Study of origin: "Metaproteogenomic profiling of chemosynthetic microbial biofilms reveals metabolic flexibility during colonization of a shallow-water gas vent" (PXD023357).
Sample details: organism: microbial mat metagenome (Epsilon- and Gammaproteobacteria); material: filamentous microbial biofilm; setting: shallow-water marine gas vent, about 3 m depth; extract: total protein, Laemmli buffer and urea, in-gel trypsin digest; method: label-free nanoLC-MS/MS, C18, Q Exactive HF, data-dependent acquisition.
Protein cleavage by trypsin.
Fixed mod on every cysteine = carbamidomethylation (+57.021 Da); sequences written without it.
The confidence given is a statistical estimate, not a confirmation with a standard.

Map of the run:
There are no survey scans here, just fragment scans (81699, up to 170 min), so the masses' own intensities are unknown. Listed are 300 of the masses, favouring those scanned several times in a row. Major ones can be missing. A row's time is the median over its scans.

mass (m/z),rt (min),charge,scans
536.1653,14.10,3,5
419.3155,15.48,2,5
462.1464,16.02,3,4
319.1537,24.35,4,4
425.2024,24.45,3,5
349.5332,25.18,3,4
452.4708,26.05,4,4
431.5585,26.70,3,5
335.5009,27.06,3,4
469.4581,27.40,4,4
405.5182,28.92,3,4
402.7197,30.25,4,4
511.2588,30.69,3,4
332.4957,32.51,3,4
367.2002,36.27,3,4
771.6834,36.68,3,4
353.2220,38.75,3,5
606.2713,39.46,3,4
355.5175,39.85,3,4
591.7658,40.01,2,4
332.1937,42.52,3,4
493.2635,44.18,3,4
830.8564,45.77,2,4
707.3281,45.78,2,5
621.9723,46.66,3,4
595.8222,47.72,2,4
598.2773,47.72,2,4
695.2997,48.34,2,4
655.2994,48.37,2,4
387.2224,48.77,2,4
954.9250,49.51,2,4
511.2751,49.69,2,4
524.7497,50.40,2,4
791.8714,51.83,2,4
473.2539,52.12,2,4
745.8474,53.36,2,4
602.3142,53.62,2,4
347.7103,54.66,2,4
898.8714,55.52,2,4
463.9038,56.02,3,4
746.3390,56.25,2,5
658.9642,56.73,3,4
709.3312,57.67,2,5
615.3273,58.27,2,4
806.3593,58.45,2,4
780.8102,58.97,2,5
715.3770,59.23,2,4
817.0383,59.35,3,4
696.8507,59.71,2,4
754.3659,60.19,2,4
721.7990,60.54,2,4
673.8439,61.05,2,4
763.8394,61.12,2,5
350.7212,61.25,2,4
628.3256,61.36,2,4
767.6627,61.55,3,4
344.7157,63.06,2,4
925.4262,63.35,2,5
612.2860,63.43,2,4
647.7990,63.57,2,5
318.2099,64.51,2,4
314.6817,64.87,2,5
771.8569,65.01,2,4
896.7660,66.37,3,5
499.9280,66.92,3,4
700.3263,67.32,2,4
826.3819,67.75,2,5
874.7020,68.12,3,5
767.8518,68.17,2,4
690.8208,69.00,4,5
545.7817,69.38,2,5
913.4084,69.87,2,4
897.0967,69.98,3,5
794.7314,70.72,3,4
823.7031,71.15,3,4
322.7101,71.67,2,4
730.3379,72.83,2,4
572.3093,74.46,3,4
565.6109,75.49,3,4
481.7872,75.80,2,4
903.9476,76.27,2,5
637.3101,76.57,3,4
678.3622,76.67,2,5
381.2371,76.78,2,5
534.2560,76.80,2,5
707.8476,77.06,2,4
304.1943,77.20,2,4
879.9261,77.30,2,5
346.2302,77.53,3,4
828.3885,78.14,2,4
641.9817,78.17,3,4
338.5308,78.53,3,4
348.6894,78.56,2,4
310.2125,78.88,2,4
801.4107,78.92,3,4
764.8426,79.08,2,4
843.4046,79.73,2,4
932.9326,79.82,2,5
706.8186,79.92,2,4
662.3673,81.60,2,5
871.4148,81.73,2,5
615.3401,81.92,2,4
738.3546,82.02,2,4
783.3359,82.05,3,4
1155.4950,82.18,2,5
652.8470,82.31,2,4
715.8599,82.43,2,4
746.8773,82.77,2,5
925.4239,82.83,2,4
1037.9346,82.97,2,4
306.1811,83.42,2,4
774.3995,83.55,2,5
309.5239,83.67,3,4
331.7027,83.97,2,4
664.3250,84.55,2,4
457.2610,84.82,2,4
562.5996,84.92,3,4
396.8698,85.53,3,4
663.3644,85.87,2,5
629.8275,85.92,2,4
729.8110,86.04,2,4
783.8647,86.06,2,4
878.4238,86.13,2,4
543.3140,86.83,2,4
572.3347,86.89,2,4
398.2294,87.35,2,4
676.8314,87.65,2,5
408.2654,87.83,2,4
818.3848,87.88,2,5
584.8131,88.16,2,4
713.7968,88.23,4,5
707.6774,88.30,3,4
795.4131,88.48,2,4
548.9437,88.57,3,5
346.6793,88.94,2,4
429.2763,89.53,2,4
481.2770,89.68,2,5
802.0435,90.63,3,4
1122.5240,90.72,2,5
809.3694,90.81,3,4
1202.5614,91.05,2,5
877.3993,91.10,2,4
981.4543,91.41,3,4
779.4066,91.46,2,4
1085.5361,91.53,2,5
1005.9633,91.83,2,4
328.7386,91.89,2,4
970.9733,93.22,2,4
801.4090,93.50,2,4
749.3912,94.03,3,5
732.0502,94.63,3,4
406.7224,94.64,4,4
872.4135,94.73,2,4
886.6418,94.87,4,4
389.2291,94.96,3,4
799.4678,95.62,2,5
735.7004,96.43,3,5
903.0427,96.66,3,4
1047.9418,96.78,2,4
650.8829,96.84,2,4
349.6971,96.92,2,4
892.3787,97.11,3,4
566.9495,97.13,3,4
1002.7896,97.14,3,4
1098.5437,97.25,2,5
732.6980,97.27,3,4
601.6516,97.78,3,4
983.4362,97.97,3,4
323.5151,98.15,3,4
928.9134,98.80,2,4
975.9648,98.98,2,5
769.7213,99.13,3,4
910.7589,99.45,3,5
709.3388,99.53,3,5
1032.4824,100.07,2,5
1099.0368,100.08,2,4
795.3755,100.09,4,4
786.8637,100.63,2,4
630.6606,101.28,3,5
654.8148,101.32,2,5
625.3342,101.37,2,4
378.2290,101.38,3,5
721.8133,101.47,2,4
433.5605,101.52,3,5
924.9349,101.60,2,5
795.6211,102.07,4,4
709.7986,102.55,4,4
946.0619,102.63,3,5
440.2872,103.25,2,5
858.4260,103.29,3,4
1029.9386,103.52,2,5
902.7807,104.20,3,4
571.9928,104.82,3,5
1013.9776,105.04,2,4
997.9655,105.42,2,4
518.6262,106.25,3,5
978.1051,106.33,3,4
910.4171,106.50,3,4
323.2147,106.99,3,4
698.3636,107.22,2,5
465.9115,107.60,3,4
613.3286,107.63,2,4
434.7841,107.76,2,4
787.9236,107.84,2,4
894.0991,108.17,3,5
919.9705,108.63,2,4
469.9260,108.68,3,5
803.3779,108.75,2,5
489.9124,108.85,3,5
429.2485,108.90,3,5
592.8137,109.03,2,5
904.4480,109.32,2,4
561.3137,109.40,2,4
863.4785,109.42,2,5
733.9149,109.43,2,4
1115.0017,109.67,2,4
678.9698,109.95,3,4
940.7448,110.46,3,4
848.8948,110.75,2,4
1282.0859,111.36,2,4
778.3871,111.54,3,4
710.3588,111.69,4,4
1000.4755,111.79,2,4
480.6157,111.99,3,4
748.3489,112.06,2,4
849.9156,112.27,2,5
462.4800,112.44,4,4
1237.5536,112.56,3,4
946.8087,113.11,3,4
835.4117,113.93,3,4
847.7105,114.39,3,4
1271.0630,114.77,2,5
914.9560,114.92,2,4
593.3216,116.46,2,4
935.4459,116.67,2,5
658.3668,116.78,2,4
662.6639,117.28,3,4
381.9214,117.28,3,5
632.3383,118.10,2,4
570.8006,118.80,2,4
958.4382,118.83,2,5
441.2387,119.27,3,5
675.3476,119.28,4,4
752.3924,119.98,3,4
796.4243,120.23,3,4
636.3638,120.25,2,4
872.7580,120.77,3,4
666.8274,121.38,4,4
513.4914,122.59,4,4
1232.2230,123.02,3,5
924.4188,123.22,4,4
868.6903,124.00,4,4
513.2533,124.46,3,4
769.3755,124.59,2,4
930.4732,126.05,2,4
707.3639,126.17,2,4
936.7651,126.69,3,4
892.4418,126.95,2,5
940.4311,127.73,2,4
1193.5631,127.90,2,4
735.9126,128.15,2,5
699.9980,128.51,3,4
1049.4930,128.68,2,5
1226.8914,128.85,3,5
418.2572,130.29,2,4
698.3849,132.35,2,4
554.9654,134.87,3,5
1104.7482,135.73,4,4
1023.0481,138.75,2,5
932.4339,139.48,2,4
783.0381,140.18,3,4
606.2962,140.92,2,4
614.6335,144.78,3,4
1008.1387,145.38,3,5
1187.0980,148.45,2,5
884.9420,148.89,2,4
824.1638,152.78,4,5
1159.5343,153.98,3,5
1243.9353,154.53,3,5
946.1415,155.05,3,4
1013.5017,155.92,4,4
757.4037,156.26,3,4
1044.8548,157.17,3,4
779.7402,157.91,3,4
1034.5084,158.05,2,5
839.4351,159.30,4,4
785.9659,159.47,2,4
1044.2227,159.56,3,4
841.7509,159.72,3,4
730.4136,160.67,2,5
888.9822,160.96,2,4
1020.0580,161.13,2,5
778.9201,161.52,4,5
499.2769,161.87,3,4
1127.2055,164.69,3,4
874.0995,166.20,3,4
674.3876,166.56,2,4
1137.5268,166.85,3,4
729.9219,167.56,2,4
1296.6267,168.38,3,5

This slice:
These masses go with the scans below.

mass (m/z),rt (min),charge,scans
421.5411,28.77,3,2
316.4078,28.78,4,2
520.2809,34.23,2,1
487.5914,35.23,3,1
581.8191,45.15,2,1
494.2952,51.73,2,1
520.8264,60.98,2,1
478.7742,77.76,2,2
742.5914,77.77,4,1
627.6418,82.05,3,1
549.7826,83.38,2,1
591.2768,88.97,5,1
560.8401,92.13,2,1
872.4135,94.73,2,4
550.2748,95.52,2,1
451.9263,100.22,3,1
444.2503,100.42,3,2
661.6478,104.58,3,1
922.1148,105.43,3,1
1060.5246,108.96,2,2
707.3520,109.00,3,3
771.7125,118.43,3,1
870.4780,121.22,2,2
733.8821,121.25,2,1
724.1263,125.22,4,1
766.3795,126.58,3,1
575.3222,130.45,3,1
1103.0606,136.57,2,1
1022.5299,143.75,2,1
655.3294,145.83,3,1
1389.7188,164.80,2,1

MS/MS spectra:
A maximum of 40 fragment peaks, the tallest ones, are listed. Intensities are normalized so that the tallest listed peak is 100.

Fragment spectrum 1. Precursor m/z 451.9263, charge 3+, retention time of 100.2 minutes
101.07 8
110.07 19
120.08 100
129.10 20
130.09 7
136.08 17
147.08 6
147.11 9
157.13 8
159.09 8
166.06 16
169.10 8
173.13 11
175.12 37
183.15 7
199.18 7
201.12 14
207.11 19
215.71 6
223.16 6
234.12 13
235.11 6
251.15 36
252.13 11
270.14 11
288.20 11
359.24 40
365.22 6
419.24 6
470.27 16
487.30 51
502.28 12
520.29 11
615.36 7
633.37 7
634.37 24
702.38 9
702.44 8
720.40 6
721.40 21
Plausible peptides: no reliable match

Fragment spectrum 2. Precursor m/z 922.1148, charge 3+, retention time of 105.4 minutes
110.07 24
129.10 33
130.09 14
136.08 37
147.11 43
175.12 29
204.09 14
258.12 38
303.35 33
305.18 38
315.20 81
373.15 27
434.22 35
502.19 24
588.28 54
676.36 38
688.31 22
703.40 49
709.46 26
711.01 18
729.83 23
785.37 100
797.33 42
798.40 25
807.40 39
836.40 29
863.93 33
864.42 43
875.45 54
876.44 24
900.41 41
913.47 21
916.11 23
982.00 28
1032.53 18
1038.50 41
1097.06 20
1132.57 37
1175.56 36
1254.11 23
Plausible peptides:
- AWEDAQTHVLSHTLHYGN[+0.9840]GVIEGTK (prob. 0.98)
Fragment assignments:
110.07: H immonium
129.10: y1-H2O
130.09: y1-NH3
136.08: Y immonium
147.11: y1
258.12: b2
305.18: y3
434.22: y4
502.19: b4
588.28: y11++
688.31: b12++
703.40: y7
729.83: b13-H2O++
807.40: y15++
875.45: y9
913.47: y17++
916.11: prec-H2O+++
982.00: y18++
1032.53: y19++
1038.50: y10
1175.56: y11
1254.11: y23++

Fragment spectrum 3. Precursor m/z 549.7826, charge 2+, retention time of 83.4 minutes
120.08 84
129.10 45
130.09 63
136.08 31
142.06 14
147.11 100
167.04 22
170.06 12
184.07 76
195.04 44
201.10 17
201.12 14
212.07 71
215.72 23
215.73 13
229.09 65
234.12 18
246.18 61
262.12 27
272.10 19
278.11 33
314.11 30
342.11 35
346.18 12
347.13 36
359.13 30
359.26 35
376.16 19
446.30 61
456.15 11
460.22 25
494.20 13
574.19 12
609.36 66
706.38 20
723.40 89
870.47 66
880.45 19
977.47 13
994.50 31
Plausible peptides:
- NNFNYSLVK (prob. 0.99)
Fragment assignments:
120.08: F immonium
129.10: y1-H2O
130.09: y1-NH3
136.08: Y immonium
147.11: y1
201.10: a2
201.12: SL internal
212.07: b2-NH3
229.09: b2
234.12: NF-CO internal
246.18: y2
262.12: NF internal
278.11: NY internal
359.13: b3-NH3
359.26: y3
376.16: b3
446.30: y4
609.36: y5
706.38: y6-NH3
723.40: y6
870.47: y7

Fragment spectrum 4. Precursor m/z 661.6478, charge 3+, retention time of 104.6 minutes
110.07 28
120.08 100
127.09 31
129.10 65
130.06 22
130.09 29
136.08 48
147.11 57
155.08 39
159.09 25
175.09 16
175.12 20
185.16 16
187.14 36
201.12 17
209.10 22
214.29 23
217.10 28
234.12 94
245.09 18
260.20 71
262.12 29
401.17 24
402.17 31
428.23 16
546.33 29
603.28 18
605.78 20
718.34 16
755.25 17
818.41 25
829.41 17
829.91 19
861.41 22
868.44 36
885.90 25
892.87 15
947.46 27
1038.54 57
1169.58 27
Plausible peptides: unknown

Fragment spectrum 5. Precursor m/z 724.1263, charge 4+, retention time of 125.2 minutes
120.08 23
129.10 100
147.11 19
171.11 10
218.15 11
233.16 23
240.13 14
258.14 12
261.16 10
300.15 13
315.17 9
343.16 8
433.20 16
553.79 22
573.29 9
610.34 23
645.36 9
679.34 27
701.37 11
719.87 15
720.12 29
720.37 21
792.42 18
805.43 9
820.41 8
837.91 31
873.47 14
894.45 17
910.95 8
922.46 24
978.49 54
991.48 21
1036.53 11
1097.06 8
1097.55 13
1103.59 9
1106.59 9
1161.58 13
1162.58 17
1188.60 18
Plausible peptides: unknown

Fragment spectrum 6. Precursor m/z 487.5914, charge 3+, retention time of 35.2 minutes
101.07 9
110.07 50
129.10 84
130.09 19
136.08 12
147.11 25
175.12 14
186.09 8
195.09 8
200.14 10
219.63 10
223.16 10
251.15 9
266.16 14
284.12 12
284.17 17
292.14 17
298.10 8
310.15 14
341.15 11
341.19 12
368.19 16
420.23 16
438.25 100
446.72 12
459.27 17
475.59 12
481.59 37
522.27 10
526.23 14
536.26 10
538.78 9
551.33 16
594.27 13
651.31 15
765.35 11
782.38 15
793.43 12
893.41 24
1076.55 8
Plausible peptides:
- QGAKPGEGGQLPGHK (prob. 0.99)
Fragment assignments:
101.07: a1
110.07: H immonium
129.10: y1-H2O
130.09: y1-NH3
147.11: y1
186.09: b2
195.09: GH internal
200.14: AK internal
219.63: y4++
266.16: y2-H2O
284.12: PGE internal
284.17: y2
292.14: PGH internal
341.15: PGEG internal
341.19: y3
368.19: b4-NH3
420.23: y4-H2O
438.25: y4
446.72: b10-H2O++
481.59: prec-H2O+++
522.27: b6-NH3
526.23: PGEGGQ internal
538.78: y11++
551.33: y5
651.31: b7-NH3
765.35: b9-NH3
782.38: b9
793.43: y8
893.41: b10-NH3
1076.55: y11

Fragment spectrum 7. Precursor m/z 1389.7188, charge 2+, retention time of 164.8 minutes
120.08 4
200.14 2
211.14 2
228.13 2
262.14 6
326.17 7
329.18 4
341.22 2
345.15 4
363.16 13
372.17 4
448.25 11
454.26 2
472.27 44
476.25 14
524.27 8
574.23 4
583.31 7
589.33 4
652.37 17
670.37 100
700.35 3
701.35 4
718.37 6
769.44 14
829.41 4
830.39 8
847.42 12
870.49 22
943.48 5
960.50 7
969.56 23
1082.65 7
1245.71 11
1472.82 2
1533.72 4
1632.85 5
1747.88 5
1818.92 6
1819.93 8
Plausible peptides:
- FTNLLEEIADCNIYIVTVPTPIDK (prob. 0.99)
Fragment assignments:
120.08: F immonium
200.14: NL-CO internal
211.14: PI internal
228.13: NL internal
262.14: y2
326.17: PID internal
329.18: TNL internal
341.22: NLL internal
345.15: b3-H2O
363.16: b3
372.17: LEE internal
448.25: a4
454.26: y4-H2O
472.27: y4
476.25: b4
524.27: PTPID internal
589.33: b5
652.37: y6-H2O
670.37: y6
701.35: b6-NH3
718.37: b6
769.44: y7
829.41: b7-H2O
830.39: b7-NH3
847.42: b7
870.49: y8
943.48: b8-NH3
960.50: b8
969.56: y9
1082.65: y10
1245.71: y11
1472.82: y13
1533.72: b13
1632.85: y14
1747.88: y15
1818.92: y16
1819.93: y16 iso1

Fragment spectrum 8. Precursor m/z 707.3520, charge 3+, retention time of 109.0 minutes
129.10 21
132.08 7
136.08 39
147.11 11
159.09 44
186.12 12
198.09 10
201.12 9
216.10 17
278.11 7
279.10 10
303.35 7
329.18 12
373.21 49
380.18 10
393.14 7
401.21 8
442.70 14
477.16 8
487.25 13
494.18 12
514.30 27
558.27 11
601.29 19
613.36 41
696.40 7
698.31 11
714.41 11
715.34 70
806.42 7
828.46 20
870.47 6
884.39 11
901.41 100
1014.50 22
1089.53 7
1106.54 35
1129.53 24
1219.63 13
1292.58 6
Plausible peptides:
- GKGSALVTNYDIWNNNPEK (prob. 0.99)
Fragment assignments:
129.10: y1-H2O
136.08: Y immonium
147.11: y1
159.09: W immonium
186.12: b2
198.09: TN-H2O internal
201.12: VT internal
216.10: TN internal
278.11: NY internal
279.10: YD internal
329.18: GSAL internal
373.21: y3
393.14: NYD internal
401.21: b5
442.70: y7-NH3++
487.25: y4
494.18: TNYD internal
514.30: b6
601.29: y5
613.36: b7
696.40: b8-H2O
698.31: y6-NH3
714.41: b8
715.34: y6
828.46: b9
884.39: y7-NH3
901.41: y7
1014.50: y8
1106.54: b11
1129.53: y9
1219.63: b12
1292.58: y10

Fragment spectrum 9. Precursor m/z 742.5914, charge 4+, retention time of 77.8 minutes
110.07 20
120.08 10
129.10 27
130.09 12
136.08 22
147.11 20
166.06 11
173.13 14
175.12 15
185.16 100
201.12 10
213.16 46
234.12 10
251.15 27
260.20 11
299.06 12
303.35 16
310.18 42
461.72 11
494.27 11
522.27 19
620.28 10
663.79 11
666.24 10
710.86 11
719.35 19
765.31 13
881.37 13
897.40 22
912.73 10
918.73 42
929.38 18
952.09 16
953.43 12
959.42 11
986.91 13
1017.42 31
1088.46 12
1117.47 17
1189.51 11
Plausible peptides:
- IVLGDHVLM[+15.9949]DGGTGCVHTAPGHGEDDYK via the M+1 peak (prob. 0.90)
Fragment assignments:
110.07: H immonium
129.10: y1-H2O
130.09: y1-NH3
136.08: Y immonium
147.11: y1
185.16: a2
213.16: b2
310.18: y2
663.79: y12++
918.73: y26+++
986.91: y19++
1017.42: y9
1088.46: y10
1189.51: y11

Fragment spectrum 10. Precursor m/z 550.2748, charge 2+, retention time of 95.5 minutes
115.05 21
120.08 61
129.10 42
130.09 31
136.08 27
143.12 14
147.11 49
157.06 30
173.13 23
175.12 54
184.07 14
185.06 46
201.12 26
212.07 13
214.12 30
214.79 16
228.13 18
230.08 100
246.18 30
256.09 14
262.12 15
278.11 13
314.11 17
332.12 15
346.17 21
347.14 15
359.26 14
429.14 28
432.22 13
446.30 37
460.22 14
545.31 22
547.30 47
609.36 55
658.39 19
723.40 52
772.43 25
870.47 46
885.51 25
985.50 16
Compared with scan 3, this peptide measures about 0.98 Da heavier. Shared peaks include scan 3's y1, y2, y3, y4, y5, y6 and y7. Shifted by that mass: scan 3's b2 to 230.08.
Plausible peptides:
- NN[+0.9840]FNYSLVK (prob. 0.90)
- N[+0.9840]NFNYSLVK (prob. 0.10)
Fragment assignments (best match):
120.08: F immonium
129.10: y1-H2O
130.09: y1-NH3
136.08: Y immonium
147.11: y1
173.13: SL-CO internal
201.12: SL internal
212.07: b2-H2O
230.08: b2
246.18: y2
262.12: FN internal
278.11: NY internal
359.26: y3
446.30: y4
609.36: y5
723.40: y6
870.47: y7
985.50: y8

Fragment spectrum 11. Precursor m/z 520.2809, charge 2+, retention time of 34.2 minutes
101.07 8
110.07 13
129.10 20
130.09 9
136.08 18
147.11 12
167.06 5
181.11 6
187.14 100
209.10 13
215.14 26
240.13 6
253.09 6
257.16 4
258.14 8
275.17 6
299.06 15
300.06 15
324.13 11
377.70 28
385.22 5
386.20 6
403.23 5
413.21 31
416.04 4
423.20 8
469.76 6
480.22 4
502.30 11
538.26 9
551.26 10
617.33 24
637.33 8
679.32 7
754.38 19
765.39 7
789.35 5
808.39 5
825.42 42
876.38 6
Plausible peptides:
- TIAHDVQQK (prob. 0.99)
Fragment assignments:
101.07: Q immonium
110.07: H immonium
129.10: y1-H2O
130.09: y1-NH3
147.11: y1
181.11: AH-CO internal
187.14: a2
209.10: AH internal
215.14: b2
253.09: HD internal
257.16: y2-H2O
258.14: y2-NH3
275.17: y2
324.13: AHD internal
377.70: y6++
385.22: y3-H2O
386.20: y3-NH3
403.23: y3
413.21: y7++
423.20: AHDV internal
469.76: y8++
480.22: HDVQ internal
502.30: y4
538.26: b5
617.33: y5
637.33: b6
754.38: y6
765.39: b7
808.39: y7-NH3
825.42: y7

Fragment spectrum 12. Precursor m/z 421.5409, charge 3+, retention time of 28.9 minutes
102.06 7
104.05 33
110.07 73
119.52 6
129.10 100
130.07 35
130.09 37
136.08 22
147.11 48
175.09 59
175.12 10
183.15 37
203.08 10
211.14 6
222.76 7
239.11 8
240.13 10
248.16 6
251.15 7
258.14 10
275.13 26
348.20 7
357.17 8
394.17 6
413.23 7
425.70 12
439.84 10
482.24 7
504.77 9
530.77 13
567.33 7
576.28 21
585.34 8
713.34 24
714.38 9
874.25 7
Plausible peptides:
- MAPLHHHYEK (prob. 0.99)
Fragment assignments:
102.06: E immonium
104.05: M immonium
110.07: H immonium
129.10: y1-H2O
130.07: y2-NH3++
130.09: y1-NH3
136.08: Y immonium
147.11: y1
175.09: a2
183.15: PL-CO internal
203.08: b2
211.14: PL internal
251.15: LH internal
258.14: y2-H2O
275.13: HH internal
348.20: PLH internal
357.17: y5++
425.70: y6++
482.24: y7++
530.77: y8++
576.28: y4
713.34: y5

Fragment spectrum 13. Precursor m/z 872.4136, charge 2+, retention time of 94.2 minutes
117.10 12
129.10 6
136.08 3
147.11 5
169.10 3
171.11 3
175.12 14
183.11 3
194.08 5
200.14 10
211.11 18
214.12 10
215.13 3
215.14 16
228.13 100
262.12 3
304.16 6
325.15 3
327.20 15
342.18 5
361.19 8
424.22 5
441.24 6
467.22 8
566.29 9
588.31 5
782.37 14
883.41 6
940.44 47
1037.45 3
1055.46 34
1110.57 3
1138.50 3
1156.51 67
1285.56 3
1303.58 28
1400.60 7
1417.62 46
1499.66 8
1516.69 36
Plausible peptides:
- VQVNFTDGTSEVYER (prob. 0.99)
Fragment assignments:
136.08: Y immonium
175.12: y1
200.14: a2
211.11: b2-NH3
214.12: VN internal
228.13: b2
262.12: NF internal
304.16: y2
327.20: b3
342.18: QVN internal
361.19: VNF internal
424.22: b4-NH3
441.24: b4
467.22: y3
566.29: y4
588.31: b5
782.37: y6
883.41: y7
940.44: y8
1037.45: y9-H2O
1055.46: y9
1138.50: y10-H2O
1156.51: y10
1285.56: y11-H2O
1303.58: y11
1400.60: y12-NH3
1417.62: y12
1499.66: y13-NH3
1516.69: y13

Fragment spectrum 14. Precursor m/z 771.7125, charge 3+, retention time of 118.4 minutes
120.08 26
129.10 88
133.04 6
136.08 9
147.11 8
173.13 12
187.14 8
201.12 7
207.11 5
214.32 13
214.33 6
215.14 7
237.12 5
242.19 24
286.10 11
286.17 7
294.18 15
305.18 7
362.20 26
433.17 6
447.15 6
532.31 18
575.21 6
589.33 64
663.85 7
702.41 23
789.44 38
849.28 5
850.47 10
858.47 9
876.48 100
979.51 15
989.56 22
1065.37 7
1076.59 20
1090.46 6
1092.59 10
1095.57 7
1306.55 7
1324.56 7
Plausible peptides:
- LKPSDM[+15.9949]QGGCFSISSLGGIGGTK (prob. 0.99)
Fragment assignments:
120.08: F immonium
129.10: y1-H2O
133.04: C(cam) immonium
147.11: y1
173.13: SI-CO internal
201.12: SI internal
242.19: b2
305.18: y3
362.20: y4
447.15: PSDM[+15.9949] internal
532.31: y6
575.21: PSDM[+15.9949]Q internal
589.33: y7
702.41: y8
789.44: y9
858.47: y10-H2O
876.48: y10
989.56: y11
1076.59: y12
1090.46: b10
1306.55: b12-H2O
1324.56: b12

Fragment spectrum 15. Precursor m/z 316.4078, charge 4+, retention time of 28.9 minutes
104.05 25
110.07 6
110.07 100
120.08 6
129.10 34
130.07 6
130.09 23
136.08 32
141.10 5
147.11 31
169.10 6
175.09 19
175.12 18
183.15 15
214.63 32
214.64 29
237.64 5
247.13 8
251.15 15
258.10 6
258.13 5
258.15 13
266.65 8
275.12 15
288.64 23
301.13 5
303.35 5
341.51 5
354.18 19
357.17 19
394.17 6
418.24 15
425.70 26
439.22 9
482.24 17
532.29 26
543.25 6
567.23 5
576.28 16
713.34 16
The same neutral mass as scan 12, in a different charge state and at about the same time. The peaks in common include scan 12's y1, y4, y5, y5++, y6++ and y7++.
Plausible peptides:
- MAPLHHHYEK (prob. 0.99)
Fragment assignments:
104.05: M immonium
110.07: H immonium
129.10: y1-H2O
130.07: y2-NH3++
130.09: y1-NH3
136.08: Y immonium
141.10: AP-CO internal
147.11: y1
169.10: AP internal
175.09: a2
247.13: HH-CO internal
251.15: LH internal
258.15: y2-H2O
275.12: HH internal
288.64: y4++
301.13: HY internal
354.18: y8+++
357.17: y5++
425.70: y6++
439.22: y3
482.24: y7++
567.23: HHYE internal
576.28: y4
713.34: y5

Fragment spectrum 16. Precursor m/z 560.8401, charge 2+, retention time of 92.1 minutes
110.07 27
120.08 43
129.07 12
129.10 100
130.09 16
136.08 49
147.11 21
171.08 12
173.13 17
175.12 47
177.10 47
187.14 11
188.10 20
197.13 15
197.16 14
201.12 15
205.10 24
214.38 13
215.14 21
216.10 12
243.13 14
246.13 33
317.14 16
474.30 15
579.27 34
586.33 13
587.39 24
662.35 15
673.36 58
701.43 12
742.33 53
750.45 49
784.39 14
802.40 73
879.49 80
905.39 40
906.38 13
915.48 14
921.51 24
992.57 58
Plausible peptides:
- KLEYLVLSR (prob. 0.99)
Fragment assignments:
136.08: Y immonium
175.12: y1
474.30: y4
587.39: y5
750.45: y6
879.49: y7
992.57: y8

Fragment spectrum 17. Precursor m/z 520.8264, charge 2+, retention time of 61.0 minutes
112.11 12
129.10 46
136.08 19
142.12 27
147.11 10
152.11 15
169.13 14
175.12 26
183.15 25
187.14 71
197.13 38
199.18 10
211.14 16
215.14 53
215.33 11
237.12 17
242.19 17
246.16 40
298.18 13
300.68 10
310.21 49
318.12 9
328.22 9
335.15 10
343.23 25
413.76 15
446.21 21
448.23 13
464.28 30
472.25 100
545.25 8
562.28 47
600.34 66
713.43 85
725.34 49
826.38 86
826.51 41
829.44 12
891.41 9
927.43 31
Plausible peptides:
- LTILKPEAR (prob. 0.50)
- LTLLKPEAR (prob. 0.50)
Fragment assignments (best match):
175.12: y1
187.14: a2
197.13: b2-H2O
215.14: b2
242.19: LK internal
246.16: y2
300.68: y5++
310.21: b3-H2O
328.22: b3
413.76: y7++
464.28: y8++
472.25: y4
600.34: y5
713.43: y6
826.51: y7

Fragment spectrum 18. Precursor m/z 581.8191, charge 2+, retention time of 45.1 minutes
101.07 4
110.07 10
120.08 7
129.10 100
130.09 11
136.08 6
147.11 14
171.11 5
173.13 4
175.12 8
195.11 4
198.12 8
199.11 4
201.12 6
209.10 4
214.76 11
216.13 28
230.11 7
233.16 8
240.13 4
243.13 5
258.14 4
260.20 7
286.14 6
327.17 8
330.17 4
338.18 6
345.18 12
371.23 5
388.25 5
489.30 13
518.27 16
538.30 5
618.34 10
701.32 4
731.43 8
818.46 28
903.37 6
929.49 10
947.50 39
Plausible peptides:
- SKESLETQLK (prob. 0.99)
Fragment assignments:
101.07: Q immonium
129.10: y1-H2O
130.09: y1-NH3
147.11: y1
173.13: SL-CO internal
198.12: b2-H2O
199.11: b2-NH3
201.12: SL internal
216.13: b2
230.11: TQ internal
240.13: KE-H2O internal
243.13: LE internal
258.14: KE internal
260.20: y2
327.17: b3-H2O
330.17: ESL internal
345.18: b3
371.23: y3-NH3
388.25: y3
489.30: y4
538.30: y9++
618.34: y5
731.43: y6
818.46: y7
929.49: y8-H2O
947.50: y8

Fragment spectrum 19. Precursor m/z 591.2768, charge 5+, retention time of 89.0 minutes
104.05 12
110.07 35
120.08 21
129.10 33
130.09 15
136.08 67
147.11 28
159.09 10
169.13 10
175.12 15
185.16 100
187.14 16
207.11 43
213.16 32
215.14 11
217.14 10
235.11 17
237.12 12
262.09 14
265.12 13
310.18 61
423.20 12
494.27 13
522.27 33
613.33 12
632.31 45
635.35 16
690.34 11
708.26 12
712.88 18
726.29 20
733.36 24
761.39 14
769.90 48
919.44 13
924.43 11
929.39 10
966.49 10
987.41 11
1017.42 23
Plausible peptides:
- IVLGDHVLMDGGTGCVHTAPGHGEDDYK via the M+2 peak (prob. 0.90)
Fragment assignments:
104.05: M immonium
110.07: H immonium
129.10: y1-H2O
130.09: y1-NH3
136.08: Y immonium
147.11: y1
185.16: a2
213.16: b2
310.18: y2
423.20: LGDH internal
635.35: b6
726.29: y6
929.39: y18++
1017.42: y9

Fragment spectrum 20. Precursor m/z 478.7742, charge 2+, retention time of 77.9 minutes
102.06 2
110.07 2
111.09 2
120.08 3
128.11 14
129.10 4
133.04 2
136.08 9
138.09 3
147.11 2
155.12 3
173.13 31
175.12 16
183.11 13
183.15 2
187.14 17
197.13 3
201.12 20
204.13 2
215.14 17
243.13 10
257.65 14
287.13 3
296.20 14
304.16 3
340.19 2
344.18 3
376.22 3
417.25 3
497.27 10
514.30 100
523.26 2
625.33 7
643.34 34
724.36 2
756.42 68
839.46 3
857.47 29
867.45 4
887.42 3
Plausible peptides:
- VTLEPLER (prob. 0.99)
Fragment assignments:
102.06: E immonium
173.13: a2
175.12: y1
183.11: b2-H2O
187.14: TL-CO internal
197.13: TL-H2O internal
201.12: b2
215.14: TL internal
243.13: LE internal
257.65: y4++
287.13: y2-NH3
296.20: b3-H2O
304.16: y2
340.19: LEP internal
344.18: TLE internal
417.25: y3
497.27: y4-NH3
514.30: y4
625.33: y5-H2O
643.34: y5
756.42: y6
839.46: y7-H2O
857.47: y7

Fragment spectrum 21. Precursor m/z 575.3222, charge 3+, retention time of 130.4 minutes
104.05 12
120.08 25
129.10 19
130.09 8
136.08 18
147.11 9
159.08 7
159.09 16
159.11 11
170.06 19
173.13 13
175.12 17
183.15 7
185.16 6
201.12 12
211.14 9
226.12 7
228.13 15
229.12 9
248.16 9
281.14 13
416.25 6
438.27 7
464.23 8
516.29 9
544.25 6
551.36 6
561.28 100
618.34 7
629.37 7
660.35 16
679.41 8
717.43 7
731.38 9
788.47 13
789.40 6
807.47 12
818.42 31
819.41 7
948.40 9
Plausible peptides:
- INPLIGAAGVSAVPM[+15.9949]AAR (prob. 0.75)
- INPLIGAAGVSAVPMSAR (prob. 0.15)
Fragment assignments (best match):
104.05: M immonium
159.08: SA internal
175.12: y1
183.15: PL-CO internal
211.14: PL internal
228.13: b2
281.14: y5++
438.27: b4
464.23: y4
544.25: y5-NH3
551.36: b5
561.28: y5
660.35: y6
679.41: b7
731.38: y7
807.47: b9
818.42: y8

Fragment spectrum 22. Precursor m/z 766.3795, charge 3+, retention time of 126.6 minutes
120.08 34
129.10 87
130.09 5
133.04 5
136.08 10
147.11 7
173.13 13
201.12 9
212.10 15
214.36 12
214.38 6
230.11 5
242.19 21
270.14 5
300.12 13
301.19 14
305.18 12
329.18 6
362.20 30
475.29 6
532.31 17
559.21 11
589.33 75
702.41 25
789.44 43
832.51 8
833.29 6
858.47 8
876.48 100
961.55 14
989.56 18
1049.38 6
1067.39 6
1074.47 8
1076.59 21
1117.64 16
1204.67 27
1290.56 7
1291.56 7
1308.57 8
Against scan 14, the neutral mass is about 16.00 Da lighter. Shared peaks include that scan's y4, y6, y7, y8, y9, y10, y11 and y12. Shifted by that mass: that scan's b10 to 1074.47, b12 to 1308.57.
Plausible peptides:
- LKPSDMQGGCFSISSLGGIGGTK (prob. 0.99)
Fragment assignments:
120.08: F immonium
129.10: y1-H2O
130.09: y1-NH3
133.04: C(cam) immonium
147.11: y1
173.13: SI-CO internal
201.12: SI internal
242.19: b2
300.12: PSD internal
305.18: y3
329.18: IGGT internal
362.20: y4
475.29: y5
532.31: y6
559.21: PSDMQ internal
589.33: y7
702.41: y8
789.44: y9
858.47: y10-H2O
876.48: y10
989.56: y11
1074.47: b10
1076.59: y12
1290.56: b12-H2O
1291.56: b12-H2O iso1
1308.57: b12

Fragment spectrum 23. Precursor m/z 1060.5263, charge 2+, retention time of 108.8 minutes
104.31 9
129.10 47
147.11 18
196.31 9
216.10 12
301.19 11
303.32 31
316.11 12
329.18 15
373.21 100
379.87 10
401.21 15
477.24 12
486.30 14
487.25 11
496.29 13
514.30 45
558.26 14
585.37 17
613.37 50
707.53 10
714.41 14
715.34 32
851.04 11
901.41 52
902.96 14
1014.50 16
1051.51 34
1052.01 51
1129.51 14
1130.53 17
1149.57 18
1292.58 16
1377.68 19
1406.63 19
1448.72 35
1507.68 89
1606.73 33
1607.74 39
Same neutral mass as scan 8, at another charge and at about the same time. The peaks in common include scan 8's y1, y3, y4, y6, y7, y8, y9 and y10.
Plausible peptides:
- GKGSALVTNYDIWNNNPEK (prob. 0.99)
Fragment assignments:
129.10: y1-H2O
147.11: y1
216.10: TN internal
329.18: GSAL internal
373.21: y3
401.21: b5
486.30: a6
487.25: y4
496.29: b6-H2O
514.30: b6
585.37: a7
613.37: b7
714.41: b8
715.34: y6
901.41: y7
1014.50: y8
1051.51: prec-H2O++
1052.01: prec-NH3++
1129.51: y9
1130.53: y9 iso1
1292.58: y10
1406.63: y11
1507.68: y12
1606.73: y13
1607.74: y13 iso1

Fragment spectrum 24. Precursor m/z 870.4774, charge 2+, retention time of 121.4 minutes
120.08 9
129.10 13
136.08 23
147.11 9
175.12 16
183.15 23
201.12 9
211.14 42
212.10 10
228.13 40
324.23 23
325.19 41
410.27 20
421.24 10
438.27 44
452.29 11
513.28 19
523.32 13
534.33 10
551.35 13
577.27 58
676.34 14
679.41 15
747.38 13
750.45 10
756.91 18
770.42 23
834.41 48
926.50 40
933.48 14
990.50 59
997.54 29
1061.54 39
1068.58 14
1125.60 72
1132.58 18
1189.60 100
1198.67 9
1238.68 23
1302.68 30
Plausible peptides:
- INPLIGAAGVSAVPM[+15.9949]SAR (prob. 0.99)
Fragment assignments:
175.12: y1
183.15: PL-CO internal
211.14: PL internal
212.10: NP internal
228.13: b2
324.23: PLI internal
325.19: b3
410.27: a4
421.24: b4-NH3
438.27: b4
452.29: PLIGA internal
513.28: y5-CH4SO
523.32: PLIGAA internal
534.33: b5-NH3
551.35: b5
577.27: y5
676.34: y6
679.41: b7
747.38: y7
750.45: b8
756.91: y16++
770.42: y8-CH4SO
834.41: y8
926.50: y10-CH4SO
933.48: y9
990.50: y10
997.54: y11-CH4SO
1061.54: y11
1068.58: y12-CH4SO
1125.60: y13-CH4SO
1132.58: y12
1189.60: y13
1238.68: y14-CH4SO
1302.68: y14

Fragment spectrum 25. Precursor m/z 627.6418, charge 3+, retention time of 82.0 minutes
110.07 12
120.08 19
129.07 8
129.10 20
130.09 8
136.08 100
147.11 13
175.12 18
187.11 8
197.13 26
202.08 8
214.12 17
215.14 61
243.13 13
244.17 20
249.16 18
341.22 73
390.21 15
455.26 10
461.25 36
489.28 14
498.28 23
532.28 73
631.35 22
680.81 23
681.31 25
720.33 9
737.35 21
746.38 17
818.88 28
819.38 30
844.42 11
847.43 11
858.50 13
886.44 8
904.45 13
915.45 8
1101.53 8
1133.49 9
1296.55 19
Plausible peptides:
- EVHGDISLNAGSFDYKK via the M+1 peak (prob. 0.30)
- EVHGDISLN[+0.9840]AGSFDYKK (prob. 0.30)
Fragment assignments (best match):
110.07: H immonium
120.08: F immonium
129.10: y1-H2O
130.09: y1-NH3
136.08: Y immonium
147.11: y1
720.33: b7-H2O
844.42: y7
915.45: y8

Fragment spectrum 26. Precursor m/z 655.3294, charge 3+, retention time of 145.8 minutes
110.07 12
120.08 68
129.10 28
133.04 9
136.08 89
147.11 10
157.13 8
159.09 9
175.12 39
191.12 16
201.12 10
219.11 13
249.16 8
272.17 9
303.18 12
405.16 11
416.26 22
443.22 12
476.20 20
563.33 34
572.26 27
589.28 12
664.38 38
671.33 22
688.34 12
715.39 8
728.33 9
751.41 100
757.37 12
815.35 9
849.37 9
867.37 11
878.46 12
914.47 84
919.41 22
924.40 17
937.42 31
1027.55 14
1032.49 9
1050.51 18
Plausible peptides:
- EGFKPFCALYSTFLQR (prob. 0.99)
Fragment assignments:
120.08: F immonium
133.04: C(cam) immonium
136.08: Y immonium
175.12: y1
303.18: y2
405.16: PFC internal
416.26: y3
476.20: PFCA internal
563.33: y4
589.28: PFCAL internal
664.38: y5
688.34: b6-H2O
751.41: y6
914.47: y7
919.41: b8-H2O
937.42: b8
1027.55: y8
1032.49: b9-H2O
1050.51: b9

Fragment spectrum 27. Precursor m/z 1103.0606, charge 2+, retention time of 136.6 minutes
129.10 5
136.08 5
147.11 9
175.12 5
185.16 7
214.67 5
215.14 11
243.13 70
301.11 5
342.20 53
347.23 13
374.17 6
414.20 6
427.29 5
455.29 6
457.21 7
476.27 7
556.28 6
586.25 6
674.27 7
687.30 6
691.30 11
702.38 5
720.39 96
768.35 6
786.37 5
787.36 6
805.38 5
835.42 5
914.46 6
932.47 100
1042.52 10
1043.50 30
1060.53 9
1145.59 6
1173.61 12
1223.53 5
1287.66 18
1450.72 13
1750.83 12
Plausible peptides:
- LEVIGDQYNLQPDPFETVK (prob. 0.99)
Fragment assignments:
129.10: y1-H2O
136.08: Y immonium
147.11: y1
215.14: a2
243.13: b2
301.11: GDQ internal
342.20: b3
347.23: y3
374.17: PFE internal
414.20: IGDQ internal
427.29: a4
455.29: b4
457.21: PDPF internal
476.27: y4
586.25: PDPFE internal
687.30: PDPFET internal
702.38: y6-H2O
720.39: y6
835.42: y7
914.46: y8-H2O
932.47: y8
1042.52: y9-H2O
1043.50: y9-NH3
1060.53: y9
1145.59: b10
1173.61: y10
1287.66: y11
1450.72: y12
1750.83: y15

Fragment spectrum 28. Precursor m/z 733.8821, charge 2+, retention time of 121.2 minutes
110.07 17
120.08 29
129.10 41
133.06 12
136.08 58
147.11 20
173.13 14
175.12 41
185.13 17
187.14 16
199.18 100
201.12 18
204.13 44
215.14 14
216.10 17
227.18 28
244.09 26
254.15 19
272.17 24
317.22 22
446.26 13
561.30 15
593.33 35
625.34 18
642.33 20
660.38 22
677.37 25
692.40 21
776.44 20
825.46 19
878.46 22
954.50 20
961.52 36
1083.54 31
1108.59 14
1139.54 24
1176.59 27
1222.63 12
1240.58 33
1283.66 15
Plausible peptides:
- LITGGM[+15.9949]DAVFEIGK (prob. 0.99)
Fragment assignments:
120.08: F immonium
129.10: y1-H2O
147.11: y1
199.18: a2
204.13: y2
216.10: TGG internal
227.18: b2
317.22: y3
446.26: y4
593.33: y5
692.40: y6
878.46: y8
1139.54: y11
1176.59: y12-CH4SO
1240.58: y12

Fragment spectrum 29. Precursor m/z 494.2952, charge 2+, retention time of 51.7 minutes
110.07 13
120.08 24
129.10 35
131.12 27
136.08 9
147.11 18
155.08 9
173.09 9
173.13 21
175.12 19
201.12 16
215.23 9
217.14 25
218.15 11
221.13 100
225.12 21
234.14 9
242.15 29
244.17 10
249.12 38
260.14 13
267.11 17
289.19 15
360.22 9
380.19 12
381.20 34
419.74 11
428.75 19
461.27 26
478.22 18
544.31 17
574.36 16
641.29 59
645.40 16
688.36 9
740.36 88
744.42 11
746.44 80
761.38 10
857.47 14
Plausible peptides:
- IQTAITAAAK (prob. 0.99)
Fragment assignments:
129.10: y1-H2O
147.11: y1
201.12: y2-NH3
218.15: y2
225.12: b2-NH3
242.15: b2
289.19: y3
360.22: y4
428.75: y9-H2O++
461.27: y5
574.36: y6
645.40: y7
746.44: y8
857.47: y9-NH3

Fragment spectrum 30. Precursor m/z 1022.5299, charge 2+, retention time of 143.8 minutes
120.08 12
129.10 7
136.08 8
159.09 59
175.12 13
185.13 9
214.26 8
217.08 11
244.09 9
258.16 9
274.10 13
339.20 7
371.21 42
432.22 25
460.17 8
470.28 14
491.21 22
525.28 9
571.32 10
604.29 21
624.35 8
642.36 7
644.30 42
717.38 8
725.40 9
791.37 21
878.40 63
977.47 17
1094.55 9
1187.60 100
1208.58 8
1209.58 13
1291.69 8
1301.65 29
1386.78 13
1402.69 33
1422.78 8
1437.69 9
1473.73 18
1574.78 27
Plausible peptides:
- ALWVTATNPLVSFPDQER (prob. 0.99)
Fragment assignments:
120.08: F immonium
159.09: W immonium
175.12: y1
185.13: b2
244.09: DQ internal
371.21: b3
432.22: y3
470.28: b4
571.32: b5
624.35: b6-H2O
642.36: b6
644.30: y5
725.40: b7-H2O
791.37: y6
878.40: y7
977.47: y8
1187.60: y10
1301.65: y11
1402.69: y12
1473.73: y13
1574.78: y14

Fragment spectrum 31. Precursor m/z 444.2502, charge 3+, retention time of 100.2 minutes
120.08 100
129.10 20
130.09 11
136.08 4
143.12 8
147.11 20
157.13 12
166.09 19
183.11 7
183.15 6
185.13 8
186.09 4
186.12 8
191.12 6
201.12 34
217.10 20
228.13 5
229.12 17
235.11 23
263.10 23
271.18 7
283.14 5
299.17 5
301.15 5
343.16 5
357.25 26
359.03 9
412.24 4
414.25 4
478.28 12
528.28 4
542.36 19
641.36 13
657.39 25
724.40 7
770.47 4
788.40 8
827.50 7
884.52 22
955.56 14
Plausible peptides:
- FDLAGGIDGKPIK (prob. 0.50)
- FDLAGGLDGKPIK (prob. 0.50)
Fragment assignments (best match):
120.08: F immonium
129.10: y1-H2O
130.09: y1-NH3
147.11: y1
157.13: LA-CO internal
185.13: LA internal
186.09: AGG internal
186.12: GK internal
201.12: DL-CO internal
228.13: GGI internal
229.12: DL internal
235.11: a2
263.10: b2
299.17: LAGG internal
301.15: DGK internal
343.16: GGID internal
357.25: y3
414.25: y8++
478.28: y10++
542.36: y5
657.39: y6
770.47: y7
827.50: y8
884.52: y9
955.56: y10

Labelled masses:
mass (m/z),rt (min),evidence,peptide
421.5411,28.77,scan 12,MAPLHHHYEK
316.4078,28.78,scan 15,MAPLHHHYEK
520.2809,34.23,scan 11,TIAHDVQQK
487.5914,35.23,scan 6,QGAKPGEGGQLPGHK
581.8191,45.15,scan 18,SKESLETQLK
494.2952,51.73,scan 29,IQTAITAAAK
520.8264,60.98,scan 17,LTILKPEAR (I or L uncertain)
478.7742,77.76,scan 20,VTLEPLER
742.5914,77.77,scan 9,IVLGDHVLM[+15.9949]DGGTGCVHTAPGHGEDDYK via the M+1 peak
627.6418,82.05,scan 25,EVHGDISLNAGSFDYKK via the M+1 peak (only a guess)
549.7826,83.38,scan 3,NNFNYSLVK
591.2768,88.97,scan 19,IVLGDHVLMDGGTGCVHTAPGHGEDDYK via the M+2 peak
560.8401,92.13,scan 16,KLEYLVLSR
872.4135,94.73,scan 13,VQVNFTDGTSEVYER
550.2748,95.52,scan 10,NN[+0.9840]FNYSLVK (site uncertain)
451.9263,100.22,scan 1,unknown
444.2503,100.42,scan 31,FDLAGGIDGKPIK (I or L uncertain)
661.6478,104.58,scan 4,unknown
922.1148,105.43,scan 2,AWEDAQTHVLSHTLHYGN[+0.9840]GVIEGTK
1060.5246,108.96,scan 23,GKGSALVTNYDIWNNNPEK
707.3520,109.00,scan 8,GKGSALVTNYDIWNNNPEK
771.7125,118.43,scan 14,LKPSDM[+15.9949]QGGCFSISSLGGIGGTK
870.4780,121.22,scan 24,INPLIGAAGVSAVPM[+15.9949]SAR
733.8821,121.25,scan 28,LITGGM[+15.9949]DAVFEIGK
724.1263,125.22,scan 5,unknown
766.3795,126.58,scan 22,LKPSDMQGGCFSISSLGGIGGTK
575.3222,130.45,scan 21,INPLIGAAGVSAVPM[+15.9949]AAR (uncertain)
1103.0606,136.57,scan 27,LEVIGDQYNLQPDPFETVK
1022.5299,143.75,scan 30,ALWVTATNPLVSFPDQER
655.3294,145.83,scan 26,EGFKPFCALYSTFLQR
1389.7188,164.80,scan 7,FTNLLEEIADCNIYIVTVPTPIDK